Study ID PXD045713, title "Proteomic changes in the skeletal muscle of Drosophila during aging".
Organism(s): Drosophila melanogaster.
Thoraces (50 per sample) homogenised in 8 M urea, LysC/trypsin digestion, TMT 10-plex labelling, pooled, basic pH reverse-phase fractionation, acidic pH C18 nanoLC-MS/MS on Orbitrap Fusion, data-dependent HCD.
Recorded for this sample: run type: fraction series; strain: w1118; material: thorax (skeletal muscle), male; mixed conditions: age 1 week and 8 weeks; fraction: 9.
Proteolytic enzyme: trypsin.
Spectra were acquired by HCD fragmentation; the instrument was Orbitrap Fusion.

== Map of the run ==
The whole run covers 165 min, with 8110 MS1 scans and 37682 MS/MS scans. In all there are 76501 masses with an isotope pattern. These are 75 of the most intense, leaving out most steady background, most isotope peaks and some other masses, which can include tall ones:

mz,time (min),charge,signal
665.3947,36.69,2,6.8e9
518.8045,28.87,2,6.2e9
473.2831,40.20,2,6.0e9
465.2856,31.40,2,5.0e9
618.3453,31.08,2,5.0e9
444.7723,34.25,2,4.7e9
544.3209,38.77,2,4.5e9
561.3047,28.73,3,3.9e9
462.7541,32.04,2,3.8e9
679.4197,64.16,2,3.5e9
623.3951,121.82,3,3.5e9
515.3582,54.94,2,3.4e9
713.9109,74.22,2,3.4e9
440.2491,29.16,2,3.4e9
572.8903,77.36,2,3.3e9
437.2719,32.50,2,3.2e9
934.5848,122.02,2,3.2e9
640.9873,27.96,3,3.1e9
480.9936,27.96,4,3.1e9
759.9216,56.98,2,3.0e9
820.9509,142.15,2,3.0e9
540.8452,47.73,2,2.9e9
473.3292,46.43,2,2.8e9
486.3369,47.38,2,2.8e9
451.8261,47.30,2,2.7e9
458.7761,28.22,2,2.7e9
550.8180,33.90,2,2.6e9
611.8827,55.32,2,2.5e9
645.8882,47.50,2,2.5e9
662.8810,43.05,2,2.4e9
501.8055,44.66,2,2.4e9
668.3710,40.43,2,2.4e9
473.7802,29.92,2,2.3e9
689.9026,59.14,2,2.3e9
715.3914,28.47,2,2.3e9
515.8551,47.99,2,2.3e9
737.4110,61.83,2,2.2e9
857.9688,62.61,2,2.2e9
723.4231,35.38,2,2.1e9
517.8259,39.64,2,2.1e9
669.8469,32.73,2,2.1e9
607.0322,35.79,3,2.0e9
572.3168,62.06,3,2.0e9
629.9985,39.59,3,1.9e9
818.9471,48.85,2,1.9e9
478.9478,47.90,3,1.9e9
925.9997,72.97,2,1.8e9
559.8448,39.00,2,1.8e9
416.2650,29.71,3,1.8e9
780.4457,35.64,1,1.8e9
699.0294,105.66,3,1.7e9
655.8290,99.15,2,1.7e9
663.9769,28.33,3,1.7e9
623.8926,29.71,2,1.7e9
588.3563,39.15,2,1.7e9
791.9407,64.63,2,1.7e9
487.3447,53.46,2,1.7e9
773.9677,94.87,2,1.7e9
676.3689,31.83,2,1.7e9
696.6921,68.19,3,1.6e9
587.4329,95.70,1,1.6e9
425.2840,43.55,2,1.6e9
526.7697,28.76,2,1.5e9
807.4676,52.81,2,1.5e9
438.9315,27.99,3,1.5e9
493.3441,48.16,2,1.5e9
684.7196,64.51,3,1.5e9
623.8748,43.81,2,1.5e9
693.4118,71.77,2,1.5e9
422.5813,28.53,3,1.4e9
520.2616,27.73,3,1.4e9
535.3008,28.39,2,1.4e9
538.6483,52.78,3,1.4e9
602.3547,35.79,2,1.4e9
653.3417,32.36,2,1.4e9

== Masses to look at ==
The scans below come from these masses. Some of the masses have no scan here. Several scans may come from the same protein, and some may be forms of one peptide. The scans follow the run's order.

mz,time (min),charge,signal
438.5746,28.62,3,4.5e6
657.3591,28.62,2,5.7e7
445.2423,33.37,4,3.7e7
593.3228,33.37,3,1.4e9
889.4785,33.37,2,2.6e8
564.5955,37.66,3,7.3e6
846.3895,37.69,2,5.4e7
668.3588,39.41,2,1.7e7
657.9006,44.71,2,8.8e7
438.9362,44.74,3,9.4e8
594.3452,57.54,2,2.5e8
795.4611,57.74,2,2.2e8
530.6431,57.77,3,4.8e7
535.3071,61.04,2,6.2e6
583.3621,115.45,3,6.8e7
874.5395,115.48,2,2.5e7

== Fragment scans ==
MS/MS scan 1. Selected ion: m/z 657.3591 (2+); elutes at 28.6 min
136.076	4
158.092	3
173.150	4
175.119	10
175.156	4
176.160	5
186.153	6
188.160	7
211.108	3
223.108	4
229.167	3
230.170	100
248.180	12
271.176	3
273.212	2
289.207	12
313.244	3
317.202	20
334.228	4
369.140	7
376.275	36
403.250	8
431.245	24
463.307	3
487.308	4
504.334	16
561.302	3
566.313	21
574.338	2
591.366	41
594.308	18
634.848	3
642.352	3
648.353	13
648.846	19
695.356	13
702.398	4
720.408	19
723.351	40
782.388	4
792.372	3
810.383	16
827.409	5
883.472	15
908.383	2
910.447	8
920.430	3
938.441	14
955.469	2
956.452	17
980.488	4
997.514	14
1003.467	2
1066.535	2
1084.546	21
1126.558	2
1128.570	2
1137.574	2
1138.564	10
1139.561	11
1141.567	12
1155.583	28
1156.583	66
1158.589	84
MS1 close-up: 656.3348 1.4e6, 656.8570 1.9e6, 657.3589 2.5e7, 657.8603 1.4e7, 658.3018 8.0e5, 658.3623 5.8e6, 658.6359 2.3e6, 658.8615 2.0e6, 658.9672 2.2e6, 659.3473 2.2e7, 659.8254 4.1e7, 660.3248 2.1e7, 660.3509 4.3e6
Candidate: [+229.1629]-SNYESQK[+229.1629] (confident, 99%)
Matched peaks:
136.076	4 "Y immonium"
158.092	3 "?"
173.150	4 "?"
175.119	10 "?"
175.156	4 "?"
176.160	5 "?"
186.153	6 "?"
188.160	7 "?"
211.108	3 "?"
223.108	4 "?"
229.167	3 "?"
230.170	100 "tag ion"
248.180	12 "?"
271.176	3 "?"
273.212	2 "?"
289.207	12 "a1"
313.244	3 "?"
317.202	20 "b1"
334.228	4 "?"
369.140	7 "?"
376.275	36 "y1"
403.250	8 "a2"
431.245	24 "b2"
463.307	3 "?"
487.308	4 "y2-NH3"
504.334	16 "y2"
561.302	3 "?"
566.313	21 "a3"
574.338	2 "y3-NH3"
591.366	41 "y3"
594.308	18 "b3"
634.848	3 "?"
642.352	3 "?"
648.353	13 "precursor-H2O++"
648.846	19 "precursor-NH3++"
695.356	13 "a4"
702.398	4 "y4-H2O"
720.408	19 "y4"
723.351	40 "b4"
782.388	4 "a5"
792.372	3 "b5-H2O"
810.383	16 "b5"
827.409	5 "?"
883.472	15 "y5"
908.383	2 "?"
910.447	8 "a6"
920.430	3 "b6-H2O"
938.441	14 "b6"
955.469	2 "?"
956.452	17 "?"
980.488	4 "y6-NH3"
997.514	14 "y6"
1003.467	2 "?"
1066.535	2 "?"
1084.546	21 "?"
1126.558	2 "?"
1128.570	2 "?"
1137.574	2 "?"
1138.564	10 "?"
1139.561	11 "?"
1141.567	12 "?"
1155.583	28 "?"
1156.583	66 "?"
1158.589	84 "?"

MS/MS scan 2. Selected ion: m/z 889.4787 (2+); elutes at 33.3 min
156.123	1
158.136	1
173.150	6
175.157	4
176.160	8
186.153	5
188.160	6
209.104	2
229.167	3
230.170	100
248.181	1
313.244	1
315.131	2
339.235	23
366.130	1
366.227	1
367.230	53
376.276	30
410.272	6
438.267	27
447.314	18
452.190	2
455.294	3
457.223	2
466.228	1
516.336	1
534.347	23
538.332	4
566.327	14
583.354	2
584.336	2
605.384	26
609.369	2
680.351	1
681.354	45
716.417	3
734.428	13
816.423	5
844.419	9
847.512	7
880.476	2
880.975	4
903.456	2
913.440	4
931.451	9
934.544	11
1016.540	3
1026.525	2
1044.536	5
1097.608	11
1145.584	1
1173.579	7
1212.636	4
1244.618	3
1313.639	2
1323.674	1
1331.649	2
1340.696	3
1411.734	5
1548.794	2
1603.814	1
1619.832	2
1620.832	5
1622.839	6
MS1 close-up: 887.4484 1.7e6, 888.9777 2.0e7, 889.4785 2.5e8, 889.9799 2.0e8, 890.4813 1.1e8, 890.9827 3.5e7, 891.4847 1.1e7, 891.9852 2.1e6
Candidate: [+229.1629]-HAQDYSLEASAK[+229.1629] (confident, 99%)
Matched peaks:
156.123	1 "?"
158.136	1 "?"
173.150	6 "?"
175.157	4 "?"
176.160	8 "?"
186.153	5 "?"
188.160	6 "?"
209.104	2 "?"
229.167	3 "?"
230.170	100 "tag ion"
248.181	1 "?"
313.244	1 "?"
315.131	2 "AQD internal"
339.235	23 "a1"
366.130	1 "DYS internal"
366.227	1 "?"
367.230	53 "b1"
376.276	30 "y1"
410.272	6 "a2"
438.267	27 "b2"
447.314	18 "y2"
452.190	2 "?"
455.294	3 "?"
457.223	2 "b6-H2O++"
466.228	1 "b6++"
516.336	1 "y3-H2O"
534.347	23 "y3"
538.332	4 "a3"
566.327	14 "b3"
583.354	2 "?"
584.336	2 "?"
605.384	26 "y4"
609.369	2 "?"
680.351	1 "?"
681.354	45 "b4"
716.417	3 "y5-H2O"
734.428	13 "y5"
816.423	5 "a5"
844.419	9 "b5"
847.512	7 "y6"
880.476	2 "precursor-H2O++"
880.975	4 "precursor-NH3++"
903.456	2 "a6"
913.440	4 "b6-H2O"
931.451	9 "b6"
934.544	11 "y7"
1016.540	3 "a7"
1026.525	2 "b7-H2O"
1044.536	5 "b7"
1097.608	11 "y8"
1145.584	1 "a8"
1173.579	7 "b8"
1212.636	4 "y9"
1244.618	3 "b9"
1313.639	2 "b10-H2O"
1323.674	1 "y10-NH3"
1331.649	2 "b10"
1340.696	3 "y10"
1411.734	5 "y11"
1548.794	2 "?"
1603.814	1 "?"
1619.832	2 "?"
1620.832	5 "?"
1622.839	6 "?"

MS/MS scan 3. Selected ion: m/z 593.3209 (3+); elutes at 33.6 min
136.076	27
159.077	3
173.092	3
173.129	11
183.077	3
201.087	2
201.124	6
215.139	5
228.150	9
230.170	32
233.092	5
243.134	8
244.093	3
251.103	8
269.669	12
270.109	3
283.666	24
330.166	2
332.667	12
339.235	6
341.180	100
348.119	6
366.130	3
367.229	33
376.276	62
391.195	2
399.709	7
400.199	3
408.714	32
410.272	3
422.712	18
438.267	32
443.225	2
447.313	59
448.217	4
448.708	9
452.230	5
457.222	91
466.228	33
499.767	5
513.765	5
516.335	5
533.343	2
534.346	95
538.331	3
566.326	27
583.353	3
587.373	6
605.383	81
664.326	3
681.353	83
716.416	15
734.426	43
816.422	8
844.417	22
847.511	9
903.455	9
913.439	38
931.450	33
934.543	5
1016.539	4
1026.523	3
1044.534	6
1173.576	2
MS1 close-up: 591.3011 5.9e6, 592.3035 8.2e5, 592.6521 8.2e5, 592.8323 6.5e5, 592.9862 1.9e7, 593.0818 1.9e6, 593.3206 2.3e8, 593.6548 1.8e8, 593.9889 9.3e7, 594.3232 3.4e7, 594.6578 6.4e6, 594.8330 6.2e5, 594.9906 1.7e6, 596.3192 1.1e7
Same neutral mass as scan 2, at another charge and at about the same time. Shared peaks include scan 2's b8, y1, y2, y3, y4, y5, y6 and y7.
Candidate: [+229.1629]-HAQDYSLEASAK[+229.1629] (confident, 99%)
Matched peaks:
136.076	27 "Y immonium"
159.077	3 "AS internal"
173.092	3 "EA-CO internal"
173.129	11 "SL-CO internal"
183.077	3 "EA-H2O internal"
201.087	2 "EA internal"
201.124	6 "SL internal"
215.139	5 "LE-CO internal"
228.150	9 "?"
230.170	32 "tag ion"
233.092	5 "YS-H2O internal"
243.134	8 "LE internal"
244.093	3 "QD internal"
251.103	8 "YS internal"
269.669	12 "?"
270.109	3 "?"
283.666	24 "b3++"
330.166	2 "SLE internal"
332.667	12 "b4-NH3++"
339.235	6 "a1"
341.180	100 "b4++"
348.119	6 "DYS-H2O internal"
366.130	3 "DYS internal"
367.229	33 "b1"
376.276	62 "y1"
391.195	2 "?"
399.709	7 "?"
400.199	3 "?"
408.714	32 "?"
410.272	3 "a2"
422.712	18 "b5++"
438.267	32 "b2"
443.225	2 "?"
447.313	59 "y2"
448.217	4 "?"
448.708	9 "?"
452.230	5 "?"
457.222	91 "b6-H2O++"
466.228	33 "b6++"
499.767	5 "?"
513.765	5 "b7-H2O++"
516.335	5 "y3-H2O"
533.343	2 "?"
534.346	95 "y3"
538.331	3 "a3"
566.326	27 "b3"
583.353	3 "?"
587.373	6 "y4-H2O"
605.383	81 "y4"
664.326	3 "b4-NH3"
681.353	83 "b4"
716.416	15 "y5-H2O"
734.426	43 "y5"
816.422	8 "a5"
844.417	22 "b5"
847.511	9 "y6"
903.455	9 "a6"
913.439	38 "b6-H2O"
931.450	33 "b6"
934.543	5 "y7"
1016.539	4 "a7"
1026.523	3 "b7-H2O"
1044.534	6 "b7"
1173.576	2 "b8"

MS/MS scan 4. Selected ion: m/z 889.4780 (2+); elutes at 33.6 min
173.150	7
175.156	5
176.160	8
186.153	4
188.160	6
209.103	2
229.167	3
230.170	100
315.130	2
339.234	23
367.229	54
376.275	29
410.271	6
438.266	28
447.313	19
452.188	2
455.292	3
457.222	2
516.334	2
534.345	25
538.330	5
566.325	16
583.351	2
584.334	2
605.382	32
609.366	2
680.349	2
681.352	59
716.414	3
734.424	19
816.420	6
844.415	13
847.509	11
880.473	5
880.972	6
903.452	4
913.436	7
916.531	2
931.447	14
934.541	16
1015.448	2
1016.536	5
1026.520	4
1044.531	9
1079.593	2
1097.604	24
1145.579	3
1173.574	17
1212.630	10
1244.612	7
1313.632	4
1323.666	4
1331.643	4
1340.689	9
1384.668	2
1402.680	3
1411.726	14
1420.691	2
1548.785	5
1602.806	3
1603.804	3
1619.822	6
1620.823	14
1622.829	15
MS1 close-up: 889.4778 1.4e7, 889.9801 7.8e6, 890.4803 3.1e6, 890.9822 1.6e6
Same neutral mass as scan 3, at another charge and at about the same time. Recurring here: that scan's b8, y1, y2, y3, y4, y5, y6 and y7.
Candidate: [+229.1629]-HAQDYSLEASAK[+229.1629] (confident, 99%)
Matched peaks:
173.150	7 "?"
175.156	5 "?"
176.160	8 "?"
186.153	4 "?"
188.160	6 "?"
209.103	2 "?"
229.167	3 "?"
230.170	100 "tag ion"
315.130	2 "AQD internal"
339.234	23 "a1"
367.229	54 "b1"
376.275	29 "y1"
410.271	6 "a2"
438.266	28 "b2"
447.313	19 "y2"
452.188	2 "?"
455.292	3 "?"
457.222	2 "b6-H2O++"
516.334	2 "y3-H2O"
534.345	25 "y3"
538.330	5 "a3"
566.325	16 "b3"
583.351	2 "?"
584.334	2 "?"
605.382	32 "y4"
609.366	2 "?"
680.349	2 "?"
681.352	59 "b4"
716.414	3 "y5-H2O"
734.424	19 "y5"
816.420	6 "a5"
844.415	13 "b5"
847.509	11 "y6"
880.473	5 "precursor-H2O++"
880.972	6 "precursor-NH3++"
903.452	4 "a6"
913.436	7 "b6-H2O"
916.531	2 "y7-H2O"
931.447	14 "b6"
934.541	16 "y7"
1015.448	2 "?"
1016.536	5 "a7"
1026.520	4 "b7-H2O"
1044.531	9 "b7"
1079.593	2 "y8-H2O"
1097.604	24 "y8"
1145.579	3 "a8"
1173.574	17 "b8"
1212.630	10 "y9"
1244.612	7 "b9"
1313.632	4 "b10-H2O"
1323.666	4 "y10-NH3"
1331.643	4 "b10"
1340.689	9 "y10"
1384.668	2 "b11-H2O"
1402.680	3 "b11"
1411.726	14 "y11"
1420.691	2 "?"
1548.785	5 "?"
1602.806	3 "?"
1603.804	3 "?"
1619.822	6 "?"
1620.823	14 "?"
1622.829	15 "?"

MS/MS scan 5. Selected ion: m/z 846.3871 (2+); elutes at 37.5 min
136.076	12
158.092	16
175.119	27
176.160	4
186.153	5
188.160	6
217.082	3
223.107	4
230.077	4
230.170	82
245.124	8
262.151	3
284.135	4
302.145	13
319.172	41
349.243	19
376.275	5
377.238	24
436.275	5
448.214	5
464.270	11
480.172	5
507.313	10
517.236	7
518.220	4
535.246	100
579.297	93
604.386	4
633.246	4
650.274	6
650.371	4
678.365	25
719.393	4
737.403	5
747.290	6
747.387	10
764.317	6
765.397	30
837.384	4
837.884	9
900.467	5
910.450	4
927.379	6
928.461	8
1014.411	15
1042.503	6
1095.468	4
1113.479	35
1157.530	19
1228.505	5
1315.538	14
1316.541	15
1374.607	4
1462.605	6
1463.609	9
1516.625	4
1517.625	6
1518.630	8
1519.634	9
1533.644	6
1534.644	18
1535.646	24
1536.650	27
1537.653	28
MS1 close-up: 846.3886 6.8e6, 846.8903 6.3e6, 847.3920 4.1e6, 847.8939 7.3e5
Candidate: [+229.1629]-FSDVSYNDSEGSR (confident, 99%)
Matched peaks:
136.076	12 "Y immonium"
158.092	16 "y1-NH3"
175.119	27 "y1"
176.160	4 "?"
186.153	5 "?"
188.160	6 "?"
217.082	3 "SE internal"
223.107	4 "?"
230.077	4 "ND internal"
230.170	82 "tag ion"
245.124	8 "y2-NH3"
262.151	3 "y2"
284.135	4 "?"
302.145	13 "y3-NH3"
319.172	41 "y3"
349.243	19 "a1"
376.275	5 "?"
377.238	24 "b1"
436.275	5 "a2"
448.214	5 "y4"
464.270	11 "b2"
480.172	5 "SYND internal"
507.313	10 "?"
517.236	7 "y5-H2O"
518.220	4 "y5-NH3"
535.246	100 "y5"
579.297	93 "b3"
604.386	4 "?"
633.246	4 "y6-NH3"
650.274	6 "y6"
650.371	4 "a4"
678.365	25 "b4"
719.393	4 "?"
737.403	5 "a5"
747.290	6 "y7-NH3"
747.387	10 "b5-H2O"
764.317	6 "y7"
765.397	30 "b5"
837.384	4 "precursor-H2O++"
837.884	9 "?"
900.467	5 "a6"
910.450	4 "b6-H2O"
927.379	6 "y8"
928.461	8 "b6"
1014.411	15 "y9"
1042.503	6 "b7"
1095.468	4 "y10-H2O"
1113.479	35 "y10"
1157.530	19 "b8"
1228.505	5 "y11"
1315.538	14 "y12"
1316.541	15 "y12 iso1"
1374.607	4 "?"
1462.605	6 "?"
1463.609	9 "?"
1516.625	4 "?"
1517.625	6 "?"
1518.630	8 "?"
1519.634	9 "?"
1533.644	6 "?"
1534.644	18 "?"
1535.646	24 "?"
1536.650	27 "?"
1537.653	28 "?"

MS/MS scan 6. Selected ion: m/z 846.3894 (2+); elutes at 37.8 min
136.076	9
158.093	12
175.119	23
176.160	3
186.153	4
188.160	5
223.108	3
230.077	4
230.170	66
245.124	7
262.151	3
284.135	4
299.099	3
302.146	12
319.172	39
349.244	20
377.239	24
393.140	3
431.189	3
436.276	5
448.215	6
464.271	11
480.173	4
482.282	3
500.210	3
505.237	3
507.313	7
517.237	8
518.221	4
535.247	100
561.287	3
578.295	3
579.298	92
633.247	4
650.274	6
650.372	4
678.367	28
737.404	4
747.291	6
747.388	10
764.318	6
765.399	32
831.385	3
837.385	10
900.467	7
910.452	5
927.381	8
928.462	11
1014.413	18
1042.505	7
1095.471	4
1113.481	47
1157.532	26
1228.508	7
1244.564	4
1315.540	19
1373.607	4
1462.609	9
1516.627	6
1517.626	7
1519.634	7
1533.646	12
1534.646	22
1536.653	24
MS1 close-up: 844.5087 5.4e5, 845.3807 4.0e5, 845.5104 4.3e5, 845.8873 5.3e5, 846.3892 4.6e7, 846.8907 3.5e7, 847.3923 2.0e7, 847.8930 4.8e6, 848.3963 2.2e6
The same precursor as scan 5 and at about the same time. Recurring here: scan 5's y5, y6, y7, y8, y9, y10, y11 and y12.
Candidate: [+229.1629]-FSDVSYNDSEGSR (confident, 99%)
Matched peaks:
136.076	9 "Y immonium"
158.093	12 "y1-NH3"
175.119	23 "y1"
176.160	3 "?"
186.153	4 "?"
188.160	5 "?"
223.108	3 "?"
230.077	4 "ND internal"
230.170	66 "tag ion"
245.124	7 "y2-NH3"
262.151	3 "y2"
284.135	4 "?"
299.099	3 "?"
302.146	12 "y3-NH3"
319.172	39 "y3"
349.244	20 "a1"
377.239	24 "b1"
393.140	3 "YND internal"
431.189	3 "y4-NH3"
436.276	5 "a2"
448.215	6 "y4"
464.271	11 "b2"
480.173	4 "SYND internal"
482.282	3 "?"
500.210	3 "?"
505.237	3 "?"
507.313	7 "?"
517.237	8 "y5-H2O"
518.221	4 "y5-NH3"
535.247	100 "y5"
561.287	3 "b3-H2O"
578.295	3 "?"
579.298	92 "b3"
633.247	4 "y6-NH3"
650.274	6 "y6"
650.372	4 "a4"
678.367	28 "b4"
737.404	4 "a5"
747.291	6 "y7-NH3"
747.388	10 "b5-H2O"
764.318	6 "y7"
765.399	32 "b5"
831.385	3 "?"
837.385	10 "precursor-H2O++"
900.467	7 "a6"
910.452	5 "b6-H2O"
927.381	8 "y8"
928.462	11 "b6"
1014.413	18 "y9"
1042.505	7 "b7"
1095.471	4 "y10-H2O"
1113.481	47 "y10"
1157.532	26 "b8"
1228.508	7 "y11"
1244.564	4 "b9"
1315.540	19 "y12"
1373.607	4 "b10"
1462.609	9 "?"
1516.627	6 "?"
1517.626	7 "?"
1519.634	7 "?"
1533.646	12 "?"
1534.646	22 "?"
1536.653	24 "?"

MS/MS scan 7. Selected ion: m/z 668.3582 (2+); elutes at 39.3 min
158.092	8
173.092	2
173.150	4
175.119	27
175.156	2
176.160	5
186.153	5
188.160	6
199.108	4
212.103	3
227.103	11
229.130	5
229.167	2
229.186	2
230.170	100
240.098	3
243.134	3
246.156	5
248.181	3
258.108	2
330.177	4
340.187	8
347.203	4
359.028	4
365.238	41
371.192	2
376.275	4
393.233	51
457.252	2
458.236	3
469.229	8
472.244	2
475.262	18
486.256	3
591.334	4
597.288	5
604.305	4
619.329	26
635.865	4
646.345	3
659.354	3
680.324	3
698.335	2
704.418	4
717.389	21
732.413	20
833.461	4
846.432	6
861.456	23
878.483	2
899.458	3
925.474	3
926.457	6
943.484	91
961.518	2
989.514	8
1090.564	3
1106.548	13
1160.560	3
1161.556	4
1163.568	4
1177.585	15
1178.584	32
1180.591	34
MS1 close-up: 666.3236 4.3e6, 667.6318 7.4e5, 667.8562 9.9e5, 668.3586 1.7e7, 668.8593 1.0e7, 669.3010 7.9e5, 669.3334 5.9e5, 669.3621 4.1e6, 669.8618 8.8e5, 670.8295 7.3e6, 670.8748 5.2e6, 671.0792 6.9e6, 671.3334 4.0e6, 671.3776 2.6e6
Candidate: [+229.1629]-YPELEQTAR (confident, 99%)
Matched peaks:
158.092	8 "y1-NH3"
173.092	2 "TA internal"
173.150	4 "?"
175.119	27 "y1"
175.156	2 "?"
176.160	5 "?"
186.153	5 "?"
188.160	6 "?"
199.108	4 "PE-CO internal"
212.103	3 "?"
227.103	11 "PE internal"
229.130	5 "y2-NH3"
229.167	2 "?"
229.186	2 "?"
230.170	100 "tag ion"
240.098	3 "EQ-H2O internal"
243.134	3 "EL internal"
246.156	5 "y2"
248.181	3 "?"
258.108	2 "EQ internal"
330.177	4 "y3-NH3"
340.187	8 "PEL internal"
347.203	4 "y3"
359.028	4 "?"
365.238	41 "a1"
371.192	2 "LEQ internal"
376.275	4 "?"
393.233	51 "b1"
457.252	2 "y4-H2O"
458.236	3 "y4-NH3"
469.229	8 "PELE internal"
472.244	2 "y8++"
475.262	18 "y4"
486.256	3 "?"
591.334	4 "a3"
597.288	5 "PELEQ internal"
604.305	4 "y5"
619.329	26 "b3"
635.865	4 "?"
646.345	3 "?"
659.354	3 "precursor-H2O++"
680.324	3 "?"
698.335	2 "PELEQT internal"
704.418	4 "a4"
717.389	21 "y6"
732.413	20 "b4"
833.461	4 "a5"
846.432	6 "y7"
861.456	23 "b5"
878.483	2 "?"
899.458	3 "?"
925.474	3 "y8-H2O"
926.457	6 "y8-NH3"
943.484	91 "y8"
961.518	2 "a6"
989.514	8 "b6"
1090.564	3 "b7"
1106.548	13 "?"
1160.560	3 "?"
1161.556	4 "?"
1163.568	4 "?"
1177.585	15 "?"
1178.584	32 "?"
1180.591	34 "?"

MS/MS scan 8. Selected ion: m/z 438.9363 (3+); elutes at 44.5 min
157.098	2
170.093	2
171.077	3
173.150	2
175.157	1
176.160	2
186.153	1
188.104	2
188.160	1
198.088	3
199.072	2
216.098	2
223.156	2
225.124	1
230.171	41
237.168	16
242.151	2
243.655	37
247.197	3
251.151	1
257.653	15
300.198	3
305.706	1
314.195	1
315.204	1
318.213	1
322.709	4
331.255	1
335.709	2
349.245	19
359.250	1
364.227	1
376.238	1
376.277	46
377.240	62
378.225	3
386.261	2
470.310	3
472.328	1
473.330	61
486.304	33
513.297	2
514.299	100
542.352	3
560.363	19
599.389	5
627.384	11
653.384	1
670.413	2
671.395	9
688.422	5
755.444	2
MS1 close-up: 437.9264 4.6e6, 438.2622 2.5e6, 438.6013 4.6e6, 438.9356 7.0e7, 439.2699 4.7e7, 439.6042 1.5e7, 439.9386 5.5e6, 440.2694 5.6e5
Candidate: [+229.1629]-FHIQSPK[+229.1629] (confident, 99%)
Matched peaks:
157.098	2 "?"
170.093	2 "?"
171.077	3 "?"
173.150	2 "?"
175.157	1 "?"
176.160	2 "?"
186.153	1 "?"
188.104	2 "QS-CO internal"
188.160	1 "?"
198.088	3 "QS-H2O internal"
199.072	2 "?"
216.098	2 "QS internal"
223.156	2 "HI-CO internal"
225.124	1 "?"
230.171	41 "tag ion"
237.168	16 "y2++"
242.151	2 "IQ internal"
243.655	37 "?"
247.197	3 "?"
251.151	1 "HI internal"
257.653	15 "b2++"
300.198	3 "?"
305.706	1 "?"
314.195	1 "b3++"
315.204	1 "?"
318.213	1 "?"
322.709	4 "?"
331.255	1 "?"
335.709	2 "y4-H2O++"
349.245	19 "a1"
359.250	1 "y1-NH3"
364.227	1 "?"
376.238	1 "?"
376.277	46 "y1"
377.240	62 "b1"
378.225	3 "b4++"
386.261	2 "?"
470.310	3 "?"
472.328	1 "?"
473.330	61 "y2"
486.304	33 "a2"
513.297	2 "?"
514.299	100 "b2"
542.352	3 "y3-H2O"
560.363	19 "y3"
599.389	5 "a3"
627.384	11 "b3"
653.384	1 "?"
670.413	2 "y4-H2O"
671.395	9 "y4-NH3"
688.422	5 "y4"
755.444	2 "b4"

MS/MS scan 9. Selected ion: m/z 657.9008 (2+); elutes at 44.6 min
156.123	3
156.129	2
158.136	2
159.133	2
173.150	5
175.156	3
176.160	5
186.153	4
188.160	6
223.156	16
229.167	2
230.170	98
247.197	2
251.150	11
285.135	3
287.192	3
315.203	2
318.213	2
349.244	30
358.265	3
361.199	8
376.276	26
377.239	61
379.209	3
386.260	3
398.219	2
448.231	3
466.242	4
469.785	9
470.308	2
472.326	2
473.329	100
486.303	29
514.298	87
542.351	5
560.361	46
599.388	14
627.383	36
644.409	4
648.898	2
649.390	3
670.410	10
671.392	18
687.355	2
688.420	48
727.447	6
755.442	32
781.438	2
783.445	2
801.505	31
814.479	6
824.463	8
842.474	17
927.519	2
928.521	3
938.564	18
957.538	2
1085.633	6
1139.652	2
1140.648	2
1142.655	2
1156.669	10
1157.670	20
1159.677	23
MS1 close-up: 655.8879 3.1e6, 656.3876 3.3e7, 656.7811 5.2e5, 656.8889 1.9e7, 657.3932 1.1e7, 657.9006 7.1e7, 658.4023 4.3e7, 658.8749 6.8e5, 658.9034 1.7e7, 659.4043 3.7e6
Same neutral mass as scan 8, at another charge and at about the same time. Shared peaks include that scan's b1, b2, b3, b4, y1, y2, y3 and y4.
Candidate: [+229.1629]-FHIQSPK[+229.1629] (confident, 99%)
Matched peaks:
156.123	3 "?"
156.129	2 "?"
158.136	2 "?"
159.133	2 "?"
173.150	5 "?"
175.156	3 "?"
176.160	5 "?"
186.153	4 "?"
188.160	6 "?"
223.156	16 "HI-CO internal"
229.167	2 "?"
230.170	98 "tag ion"
247.197	2 "?"
251.150	11 "HI internal"
285.135	3 "?"
287.192	3 "?"
315.203	2 "?"
318.213	2 "?"
349.244	30 "a1"
358.265	3 "y1-H2O"
361.199	8 "?"
376.276	26 "y1"
377.239	61 "b1"
379.209	3 "HIQ internal"
386.260	3 "?"
398.219	2 "?"
448.231	3 "?"
466.242	4 "HIQS internal"
469.785	9 "y6++"
470.308	2 "?"
472.326	2 "?"
473.329	100 "y2"
486.303	29 "a2"
514.298	87 "b2"
542.351	5 "y3-H2O"
560.361	46 "y3"
599.388	14 "a3"
627.383	36 "b3"
644.409	4 "?"
648.898	2 "precursor-H2O++"
649.390	3 "precursor-NH3++"
670.410	10 "y4-H2O"
671.392	18 "y4-NH3"
687.355	2 "?"
688.420	48 "y4"
727.447	6 "a4"
755.442	32 "b4"
781.438	2 "?"
783.445	2 "?"
801.505	31 "y5"
814.479	6 "a5"
824.463	8 "b5-H2O"
842.474	17 "b5"
927.519	2 "?"
928.521	3 "?"
938.564	18 "y6"
957.538	2 "?"
1085.633	6 "?"
1139.652	2 "?"
1140.648	2 "?"
1142.655	2 "?"
1156.669	10 "?"
1157.670	20 "?"
1159.677	23 "?"

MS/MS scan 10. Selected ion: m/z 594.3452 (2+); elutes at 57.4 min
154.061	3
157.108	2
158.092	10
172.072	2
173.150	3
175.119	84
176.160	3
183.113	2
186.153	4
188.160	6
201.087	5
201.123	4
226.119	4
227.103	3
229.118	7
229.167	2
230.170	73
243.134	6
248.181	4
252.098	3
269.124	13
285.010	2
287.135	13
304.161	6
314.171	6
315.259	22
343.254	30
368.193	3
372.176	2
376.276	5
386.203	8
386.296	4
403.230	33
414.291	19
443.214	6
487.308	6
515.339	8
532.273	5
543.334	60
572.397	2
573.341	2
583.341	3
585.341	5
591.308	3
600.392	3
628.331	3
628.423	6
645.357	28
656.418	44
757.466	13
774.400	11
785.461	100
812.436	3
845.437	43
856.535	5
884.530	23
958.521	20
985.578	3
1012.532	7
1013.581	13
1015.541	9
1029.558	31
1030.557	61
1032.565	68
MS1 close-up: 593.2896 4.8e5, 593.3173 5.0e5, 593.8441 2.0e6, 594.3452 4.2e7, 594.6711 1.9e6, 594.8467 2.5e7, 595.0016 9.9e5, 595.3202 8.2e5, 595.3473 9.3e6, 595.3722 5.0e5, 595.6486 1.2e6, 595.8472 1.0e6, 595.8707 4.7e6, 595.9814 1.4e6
Candidate: [+229.1629]-LAELEVER (confident, 99%)
Matched peaks:
154.061	3 "?"
157.108	2 "y1-H2O"
158.092	10 "y1-NH3"
172.072	2 "?"
173.150	3 "?"
175.119	84 "y1"
176.160	3 "?"
183.113	2 "?"
186.153	4 "?"
188.160	6 "?"
201.087	5 "AE internal"
201.123	4 "EV-CO internal"
226.119	4 "?"
227.103	3 "?"
229.118	7 "EV internal"
229.167	2 "?"
230.170	73 "tag ion"
243.134	6 "EL internal"
248.181	4 "?"
252.098	3 "?"
269.124	13 "?"
285.010	2 "?"
287.135	13 "y2-NH3"
304.161	6 "y2"
314.171	6 "AEL internal"
315.259	22 "a1"
343.254	30 "b1"
368.193	3 "?"
372.176	2 "ELE internal"
376.276	5 "?"
386.203	8 "y3-NH3"
386.296	4 "a2"
403.230	33 "y3"
414.291	19 "b2"
443.214	6 "AELE internal"
487.308	6 "?"
515.339	8 "a3"
532.273	5 "y4"
543.334	60 "b3"
572.397	2 "?"
573.341	2 "?"
583.341	3 "?"
585.341	5 "precursor-H2O++"
591.308	3 "?"
600.392	3 "?"
628.331	3 "y5-NH3"
628.423	6 "a4"
645.357	28 "y5"
656.418	44 "b4"
757.466	13 "a5"
774.400	11 "y6"
785.461	100 "b5"
812.436	3 "?"
845.437	43 "y7"
856.535	5 "a6"
884.530	23 "b6"
958.521	20 "?"
985.578	3 "a7"
1012.532	7 "?"
1013.581	13 "b7"
1015.541	9 "?"
1029.558	31 "?"
1030.557	61 "?"
1032.565	68 "?"

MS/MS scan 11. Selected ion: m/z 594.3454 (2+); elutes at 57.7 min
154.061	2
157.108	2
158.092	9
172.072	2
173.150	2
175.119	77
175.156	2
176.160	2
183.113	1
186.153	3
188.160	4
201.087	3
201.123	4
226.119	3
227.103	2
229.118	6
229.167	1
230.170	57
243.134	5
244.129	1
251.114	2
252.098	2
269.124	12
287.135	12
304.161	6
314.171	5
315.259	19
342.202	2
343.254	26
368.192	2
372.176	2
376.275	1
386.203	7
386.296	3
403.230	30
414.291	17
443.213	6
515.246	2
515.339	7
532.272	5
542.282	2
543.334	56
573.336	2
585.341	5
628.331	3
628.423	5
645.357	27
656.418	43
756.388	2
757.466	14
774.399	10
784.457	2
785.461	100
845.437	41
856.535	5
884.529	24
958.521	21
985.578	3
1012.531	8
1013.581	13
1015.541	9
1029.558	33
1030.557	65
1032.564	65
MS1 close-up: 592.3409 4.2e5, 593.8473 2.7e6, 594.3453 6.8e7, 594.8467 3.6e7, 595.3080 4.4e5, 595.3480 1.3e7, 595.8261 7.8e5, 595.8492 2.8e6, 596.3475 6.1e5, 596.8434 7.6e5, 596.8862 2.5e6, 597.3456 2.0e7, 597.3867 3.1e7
Same precursor as scan 10 and at about the same time. Recurring here: scan 10's b6, y1, y2, y3, y4, y5, y6 and y7.
Candidate: [+229.1629]-LAELEVER (confident, 99%)
Matched peaks:
154.061	2 "?"
157.108	2 "y1-H2O"
158.092	9 "y1-NH3"
172.072	2 "?"
173.150	2 "?"
175.119	77 "y1"
175.156	2 "?"
176.160	2 "?"
183.113	1 "?"
186.153	3 "?"
188.160	4 "?"
201.087	3 "AE internal"
201.123	4 "EV-CO internal"
226.119	3 "?"
227.103	2 "?"
229.118	6 "EV internal"
229.167	1 "?"
230.170	57 "tag ion"
243.134	5 "EL internal"
244.129	1 "?"
251.114	2 "?"
252.098	2 "?"
269.124	12 "?"
287.135	12 "y2-NH3"
304.161	6 "y2"
314.171	5 "AEL internal"
315.259	19 "a1"
342.202	2 "LEV internal"
343.254	26 "b1"
368.192	2 "?"
372.176	2 "ELE internal"
376.275	1 "?"
386.203	7 "y3-NH3"
386.296	3 "a2"
403.230	30 "y3"
414.291	17 "b2"
443.213	6 "AELE internal"
515.246	2 "y4-NH3"
515.339	7 "a3"
532.272	5 "y4"
542.282	2 "?"
543.334	56 "b3"
573.336	2 "?"
585.341	5 "precursor-H2O++"
628.331	3 "y5-NH3"
628.423	5 "a4"
645.357	27 "y5"
656.418	43 "b4"
756.388	2 "y6-H2O"
757.466	14 "a5"
774.399	10 "y6"
784.457	2 "?"
785.461	100 "b5"
845.437	41 "y7"
856.535	5 "a6"
884.529	24 "b6"
958.521	21 "?"
985.578	3 "?"
1012.531	8 "?"
1013.581	13 "?"
1015.541	9 "?"
1029.558	33 "?"
1030.557	65 "?"
1032.564	65 "?"

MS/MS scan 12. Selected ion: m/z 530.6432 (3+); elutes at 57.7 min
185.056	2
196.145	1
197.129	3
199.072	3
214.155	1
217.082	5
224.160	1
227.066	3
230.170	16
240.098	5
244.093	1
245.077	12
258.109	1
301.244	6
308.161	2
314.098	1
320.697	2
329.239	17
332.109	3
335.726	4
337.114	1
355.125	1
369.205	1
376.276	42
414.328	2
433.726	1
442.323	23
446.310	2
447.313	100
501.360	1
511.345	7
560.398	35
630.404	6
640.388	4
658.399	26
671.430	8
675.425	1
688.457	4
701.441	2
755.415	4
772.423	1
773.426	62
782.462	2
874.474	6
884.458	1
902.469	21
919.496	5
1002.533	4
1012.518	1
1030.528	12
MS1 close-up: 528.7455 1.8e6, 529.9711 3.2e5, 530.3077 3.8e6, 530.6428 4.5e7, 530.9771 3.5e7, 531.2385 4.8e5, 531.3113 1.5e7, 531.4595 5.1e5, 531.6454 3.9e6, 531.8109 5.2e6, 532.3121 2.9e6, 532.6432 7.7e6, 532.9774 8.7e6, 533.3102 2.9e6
Candidate: [+229.1629]-VLSEDEQLAK[+229.1629] (confident, 99%)
Matched peaks:
185.056	2 "?"
196.145	1 "?"
197.129	3 "?"
199.072	3 "SE-H2O internal"
214.155	1 "?"
217.082	5 "SE internal"
224.160	1 "y2++"
227.066	3 "ED-H2O internal"
230.170	16 "tag ion"
240.098	5 "EQ-H2O internal"
244.093	1 "?"
245.077	12 "ED internal"
258.109	1 "EQ internal"
301.244	6 "a1"
308.161	2 "?"
314.098	1 "SED-H2O internal"
320.697	2 "?"
329.239	17 "b1"
332.109	3 "SED internal"
335.726	4 "?"
337.114	1 "?"
355.125	1 "?"
369.205	1 "?"
376.276	42 "y1"
414.328	2 "a2"
433.726	1 "?"
442.323	23 "b2"
446.310	2 "?"
447.313	100 "y2"
501.360	1 "a3"
511.345	7 "b3-H2O"
560.398	35 "y3"
630.404	6 "a4"
640.388	4 "b4-H2O"
658.399	26 "b4"
671.430	8 "y4-NH3"
675.425	1 "?"
688.457	4 "y4"
701.441	2 "?"
755.415	4 "b5-H2O"
772.423	1 "?"
773.426	62 "b5"
782.462	2 "?"
874.474	6 "a6"
884.458	1 "b6-H2O"
902.469	21 "b6"
919.496	5 "?"
1002.533	4 "a7"
1012.518	1 "b7-H2O"
1030.528	12 "b7"

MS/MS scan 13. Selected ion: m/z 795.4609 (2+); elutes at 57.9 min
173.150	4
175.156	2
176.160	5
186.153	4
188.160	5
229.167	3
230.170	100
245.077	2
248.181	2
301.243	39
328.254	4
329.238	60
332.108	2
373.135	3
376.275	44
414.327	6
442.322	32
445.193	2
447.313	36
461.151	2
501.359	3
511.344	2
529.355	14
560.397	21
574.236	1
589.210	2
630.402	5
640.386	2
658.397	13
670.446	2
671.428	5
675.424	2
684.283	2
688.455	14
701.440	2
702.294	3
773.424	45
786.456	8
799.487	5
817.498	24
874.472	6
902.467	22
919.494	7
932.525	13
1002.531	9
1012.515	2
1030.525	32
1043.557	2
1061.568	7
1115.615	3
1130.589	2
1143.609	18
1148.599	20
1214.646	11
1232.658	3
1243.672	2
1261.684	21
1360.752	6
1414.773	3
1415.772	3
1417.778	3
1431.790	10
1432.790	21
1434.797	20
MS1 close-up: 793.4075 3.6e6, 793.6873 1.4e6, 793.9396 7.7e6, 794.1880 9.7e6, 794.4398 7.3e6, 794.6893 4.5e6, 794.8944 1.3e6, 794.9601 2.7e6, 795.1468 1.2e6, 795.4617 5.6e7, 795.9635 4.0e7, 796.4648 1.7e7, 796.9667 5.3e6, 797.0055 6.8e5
The same neutral mass as scan 12, in a different charge state and at about the same time. Shared peaks include that scan's b4, b5, b6, b7, y1, y2, y3 and y4.
Candidate: [+229.1629]-VLSEDEQLAK[+229.1629] (confident, 99%)
Matched peaks:
173.150	4 "?"
175.156	2 "?"
176.160	5 "?"
186.153	4 "?"
188.160	5 "?"
229.167	3 "?"
230.170	100 "tag ion"
245.077	2 "ED internal"
248.181	2 "?"
301.243	39 "a1"
328.254	4 "?"
329.238	60 "b1"
332.108	2 "SED internal"
373.135	3 "DEQ internal"
376.275	44 "y1"
414.327	6 "a2"
442.322	32 "b2"
445.193	2 "LSED internal"
447.313	36 "y2"
461.151	2 "SEDE internal"
501.359	3 "a3"
511.344	2 "b3-H2O"
529.355	14 "b3"
560.397	21 "y3"
574.236	1 "?"
589.210	2 "?"
630.402	5 "a4"
640.386	2 "b4-H2O"
658.397	13 "b4"
670.446	2 "y4-H2O"
671.428	5 "y4-NH3"
675.424	2 "?"
684.283	2 "?"
688.455	14 "y4"
701.440	2 "?"
702.294	3 "?"
773.424	45 "b5"
786.456	8 "precursor-H2O++"
799.487	5 "y5-H2O"
817.498	24 "y5"
874.472	6 "a6"
902.467	22 "b6"
919.494	7 "?"
932.525	13 "y6"
1002.531	9 "a7"
1012.515	2 "b7-H2O"
1030.525	32 "b7"
1043.557	2 "y7-H2O"
1061.568	7 "y7"
1115.615	3 "a8"
1130.589	2 "y8-H2O"
1143.609	18 "b8"
1148.599	20 "y8"
1214.646	11 "b9"
1232.658	3 "?"
1243.672	2 "y9-H2O"
1261.684	21 "y9"
1360.752	6 "?"
1414.773	3 "?"
1415.772	3 "?"
1417.778	3 "?"
1431.790	10 "?"
1432.790	21 "?"
1434.797	20 "?"

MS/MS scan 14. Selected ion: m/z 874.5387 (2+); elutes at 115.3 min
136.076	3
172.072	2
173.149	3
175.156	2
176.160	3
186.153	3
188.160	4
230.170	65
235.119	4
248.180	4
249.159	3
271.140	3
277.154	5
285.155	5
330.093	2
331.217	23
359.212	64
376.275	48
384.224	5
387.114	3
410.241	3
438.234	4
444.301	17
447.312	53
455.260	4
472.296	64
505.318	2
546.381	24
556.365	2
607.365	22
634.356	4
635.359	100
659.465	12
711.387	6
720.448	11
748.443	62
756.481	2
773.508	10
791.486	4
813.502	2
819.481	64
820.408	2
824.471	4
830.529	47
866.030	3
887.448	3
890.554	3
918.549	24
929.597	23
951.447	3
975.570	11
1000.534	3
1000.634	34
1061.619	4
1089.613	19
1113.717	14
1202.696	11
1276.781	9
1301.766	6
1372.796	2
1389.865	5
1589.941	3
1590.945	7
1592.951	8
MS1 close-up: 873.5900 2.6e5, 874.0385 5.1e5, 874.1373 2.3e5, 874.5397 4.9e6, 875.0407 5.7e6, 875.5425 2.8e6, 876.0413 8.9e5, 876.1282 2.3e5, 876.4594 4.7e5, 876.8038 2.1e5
Candidate: [+229.1629]-ELYIAVGNLVAK[+229.1629] (confident, 99%)
Matched peaks:
136.076	3 "Y immonium"
172.072	2 "GN internal"
173.149	3 "?"
175.156	2 "?"
176.160	3 "?"
186.153	3 "?"
188.160	4 "?"
230.170	65 "tag ion"
235.119	4 "?"
248.180	4 "?"
249.159	3 "LY-CO internal"
271.140	3 "VGN internal"
277.154	5 "LY internal"
285.155	5 "GNL internal"
330.093	2 "?"
331.217	23 "a1"
359.212	64 "b1"
376.275	48 "y1"
384.224	5 "VGNL internal"
387.114	3 "?"
410.241	3 "?"
438.234	4 "?"
444.301	17 "a2"
447.312	53 "y2"
455.260	4 "?"
472.296	64 "b2"
505.318	2 "?"
546.381	24 "y3"
556.365	2 "?"
607.365	22 "a3"
634.356	4 "?"
635.359	100 "b3"
659.465	12 "y4"
711.387	6 "?"
720.448	11 "a4"
748.443	62 "b4"
756.481	2 "y5-NH3"
773.508	10 "y5"
791.486	4 "a5"
813.502	2 "y6-NH3"
819.481	64 "b5"
820.408	2 "?"
824.471	4 "?"
830.529	47 "y6"
866.030	3 "precursor-NH3++"
887.448	3 "?"
890.554	3 "a6"
918.549	24 "b6"
929.597	23 "y7"
951.447	3 "?"
975.570	11 "b7"
1000.534	3 "?"
1000.634	34 "y8"
1061.619	4 "a8"
1089.613	19 "b8"
1113.717	14 "y9"
1202.696	11 "b9"
1276.781	9 "y10"
1301.766	6 "b10"
1372.796	2 "b11"
1389.865	5 "y11"
1589.941	3 "?"
1590.945	7 "?"
1592.951	8 "?"

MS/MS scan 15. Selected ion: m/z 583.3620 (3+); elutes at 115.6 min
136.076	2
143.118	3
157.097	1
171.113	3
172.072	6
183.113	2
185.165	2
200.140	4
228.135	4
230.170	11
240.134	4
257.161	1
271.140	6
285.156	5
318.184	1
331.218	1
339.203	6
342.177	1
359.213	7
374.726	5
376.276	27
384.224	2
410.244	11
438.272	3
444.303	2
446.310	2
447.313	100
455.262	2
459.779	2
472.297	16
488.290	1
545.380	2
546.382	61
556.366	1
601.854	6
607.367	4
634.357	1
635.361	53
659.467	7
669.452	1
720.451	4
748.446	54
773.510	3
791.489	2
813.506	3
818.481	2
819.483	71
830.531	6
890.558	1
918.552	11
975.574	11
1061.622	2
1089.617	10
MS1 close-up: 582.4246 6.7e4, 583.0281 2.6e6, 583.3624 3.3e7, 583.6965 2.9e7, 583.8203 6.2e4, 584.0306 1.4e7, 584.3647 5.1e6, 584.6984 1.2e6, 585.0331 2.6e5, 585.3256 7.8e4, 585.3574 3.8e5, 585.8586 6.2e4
Same neutral mass as scan 14, at another charge and at about the same time. Shared peaks include scan 14's b7, b8, y1, y2, y3, y4, y5 and y6.
Candidate: [+229.1629]-ELYIAVGNLVAK[+229.1629] (confident, 99%)
Matched peaks:
136.076	2 "Y immonium"
143.118	3 "AV-CO internal"
157.097	1 "VG internal"
171.113	3 "AV internal"
172.072	6 "GN internal"
183.113	2 "?"
185.165	2 "?"
200.140	4 "NL-CO internal"
228.135	4 "NL internal"
230.170	11 "tag ion"
240.134	4 "?"
257.161	1 "?"
271.140	6 "VGN internal"
285.156	5 "GNL internal"
318.184	1 "?"
331.218	1 "a1"
339.203	6 "?"
342.177	1 "AVGN internal"
359.213	7 "b1"
374.726	5 "?"
376.276	27 "y1"
384.224	2 "VGNL internal"
410.244	11 "?"
438.272	3 "?"
444.303	2 "a2"
446.310	2 "?"
447.313	100 "y2"
455.262	2 "?"
459.779	2 "?"
472.297	16 "b2"
488.290	1 "?"
545.380	2 "?"
546.382	61 "y3"
556.366	1 "?"
601.854	6 "?"
607.367	4 "a3"
634.357	1 "?"
635.361	53 "b3"
659.467	7 "y4"
669.452	1 "?"
720.451	4 "a4"
748.446	54 "b4"
773.510	3 "y5"
791.489	2 "a5"
813.506	3 "y6-NH3"
818.481	2 "?"
819.483	71 "b5"
830.531	6 "y6"
890.558	1 "a6"
918.552	11 "b6"
975.574	11 "b7"
1061.622	2 "a8"
1089.617	10 "b8"

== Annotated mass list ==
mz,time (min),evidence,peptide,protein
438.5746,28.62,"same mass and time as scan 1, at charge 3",[+229.1629]-SNYESQK[+229.1629],"Uncharacterized protein, isoform G (M9NE59)"
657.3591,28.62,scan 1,[+229.1629]-SNYESQK[+229.1629],"Uncharacterized protein, isoform G (M9NE59)"
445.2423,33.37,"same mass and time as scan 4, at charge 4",[+229.1629]-HAQDYSLEASAK[+229.1629],apolpp
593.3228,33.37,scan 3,[+229.1629]-HAQDYSLEASAK[+229.1629],apolpp
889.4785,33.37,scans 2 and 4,[+229.1629]-HAQDYSLEASAK[+229.1629],apolpp
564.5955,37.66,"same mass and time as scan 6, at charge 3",[+229.1629]-FSDVSYNDSEGSR,"Uncharacterized protein, isoform G (M9NE59)"
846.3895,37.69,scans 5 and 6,[+229.1629]-FSDVSYNDSEGSR,"Uncharacterized protein, isoform G (M9NE59)"
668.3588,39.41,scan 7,[+229.1629]-YPELEQTAR,"Uncharacterized protein, isoform G (M9NE59)"
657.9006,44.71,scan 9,[+229.1629]-FHIQSPK[+229.1629],apolpp
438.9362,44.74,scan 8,[+229.1629]-FHIQSPK[+229.1629],apolpp
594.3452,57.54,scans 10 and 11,[+229.1629]-LAELEVER,"Uncharacterized protein, isoform G (M9NE59)"
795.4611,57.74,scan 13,[+229.1629]-VLSEDEQLAK[+229.1629],"Uncharacterized protein, isoform G (M9NE59)"
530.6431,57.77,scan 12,[+229.1629]-VLSEDEQLAK[+229.1629],"Uncharacterized protein, isoform G (M9NE59)"
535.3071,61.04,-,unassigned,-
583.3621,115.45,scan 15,[+229.1629]-ELYIAVGNLVAK[+229.1629],apolpp
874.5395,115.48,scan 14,[+229.1629]-ELYIAVGNLVAK[+229.1629],apolpp

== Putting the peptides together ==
- Scans 1, 5, 6, 7, 10, 11, 12 and 13: 5 peptides of Uncharacterized protein, isoform G (CG6239, M9NE59). These scans cover residues 107-115, 1086-1098, 1623-1629, 1772-1781 and 2150-2157 of its 2455 residues.
- Scans 2, 3, 4, 8, 9, 14 and 15: 3 peptides of Apolipophorins (apolpp, Q9V496). These scans cover residues 417-428, 1296-1307 and 1462-1468 of its 3351 residues.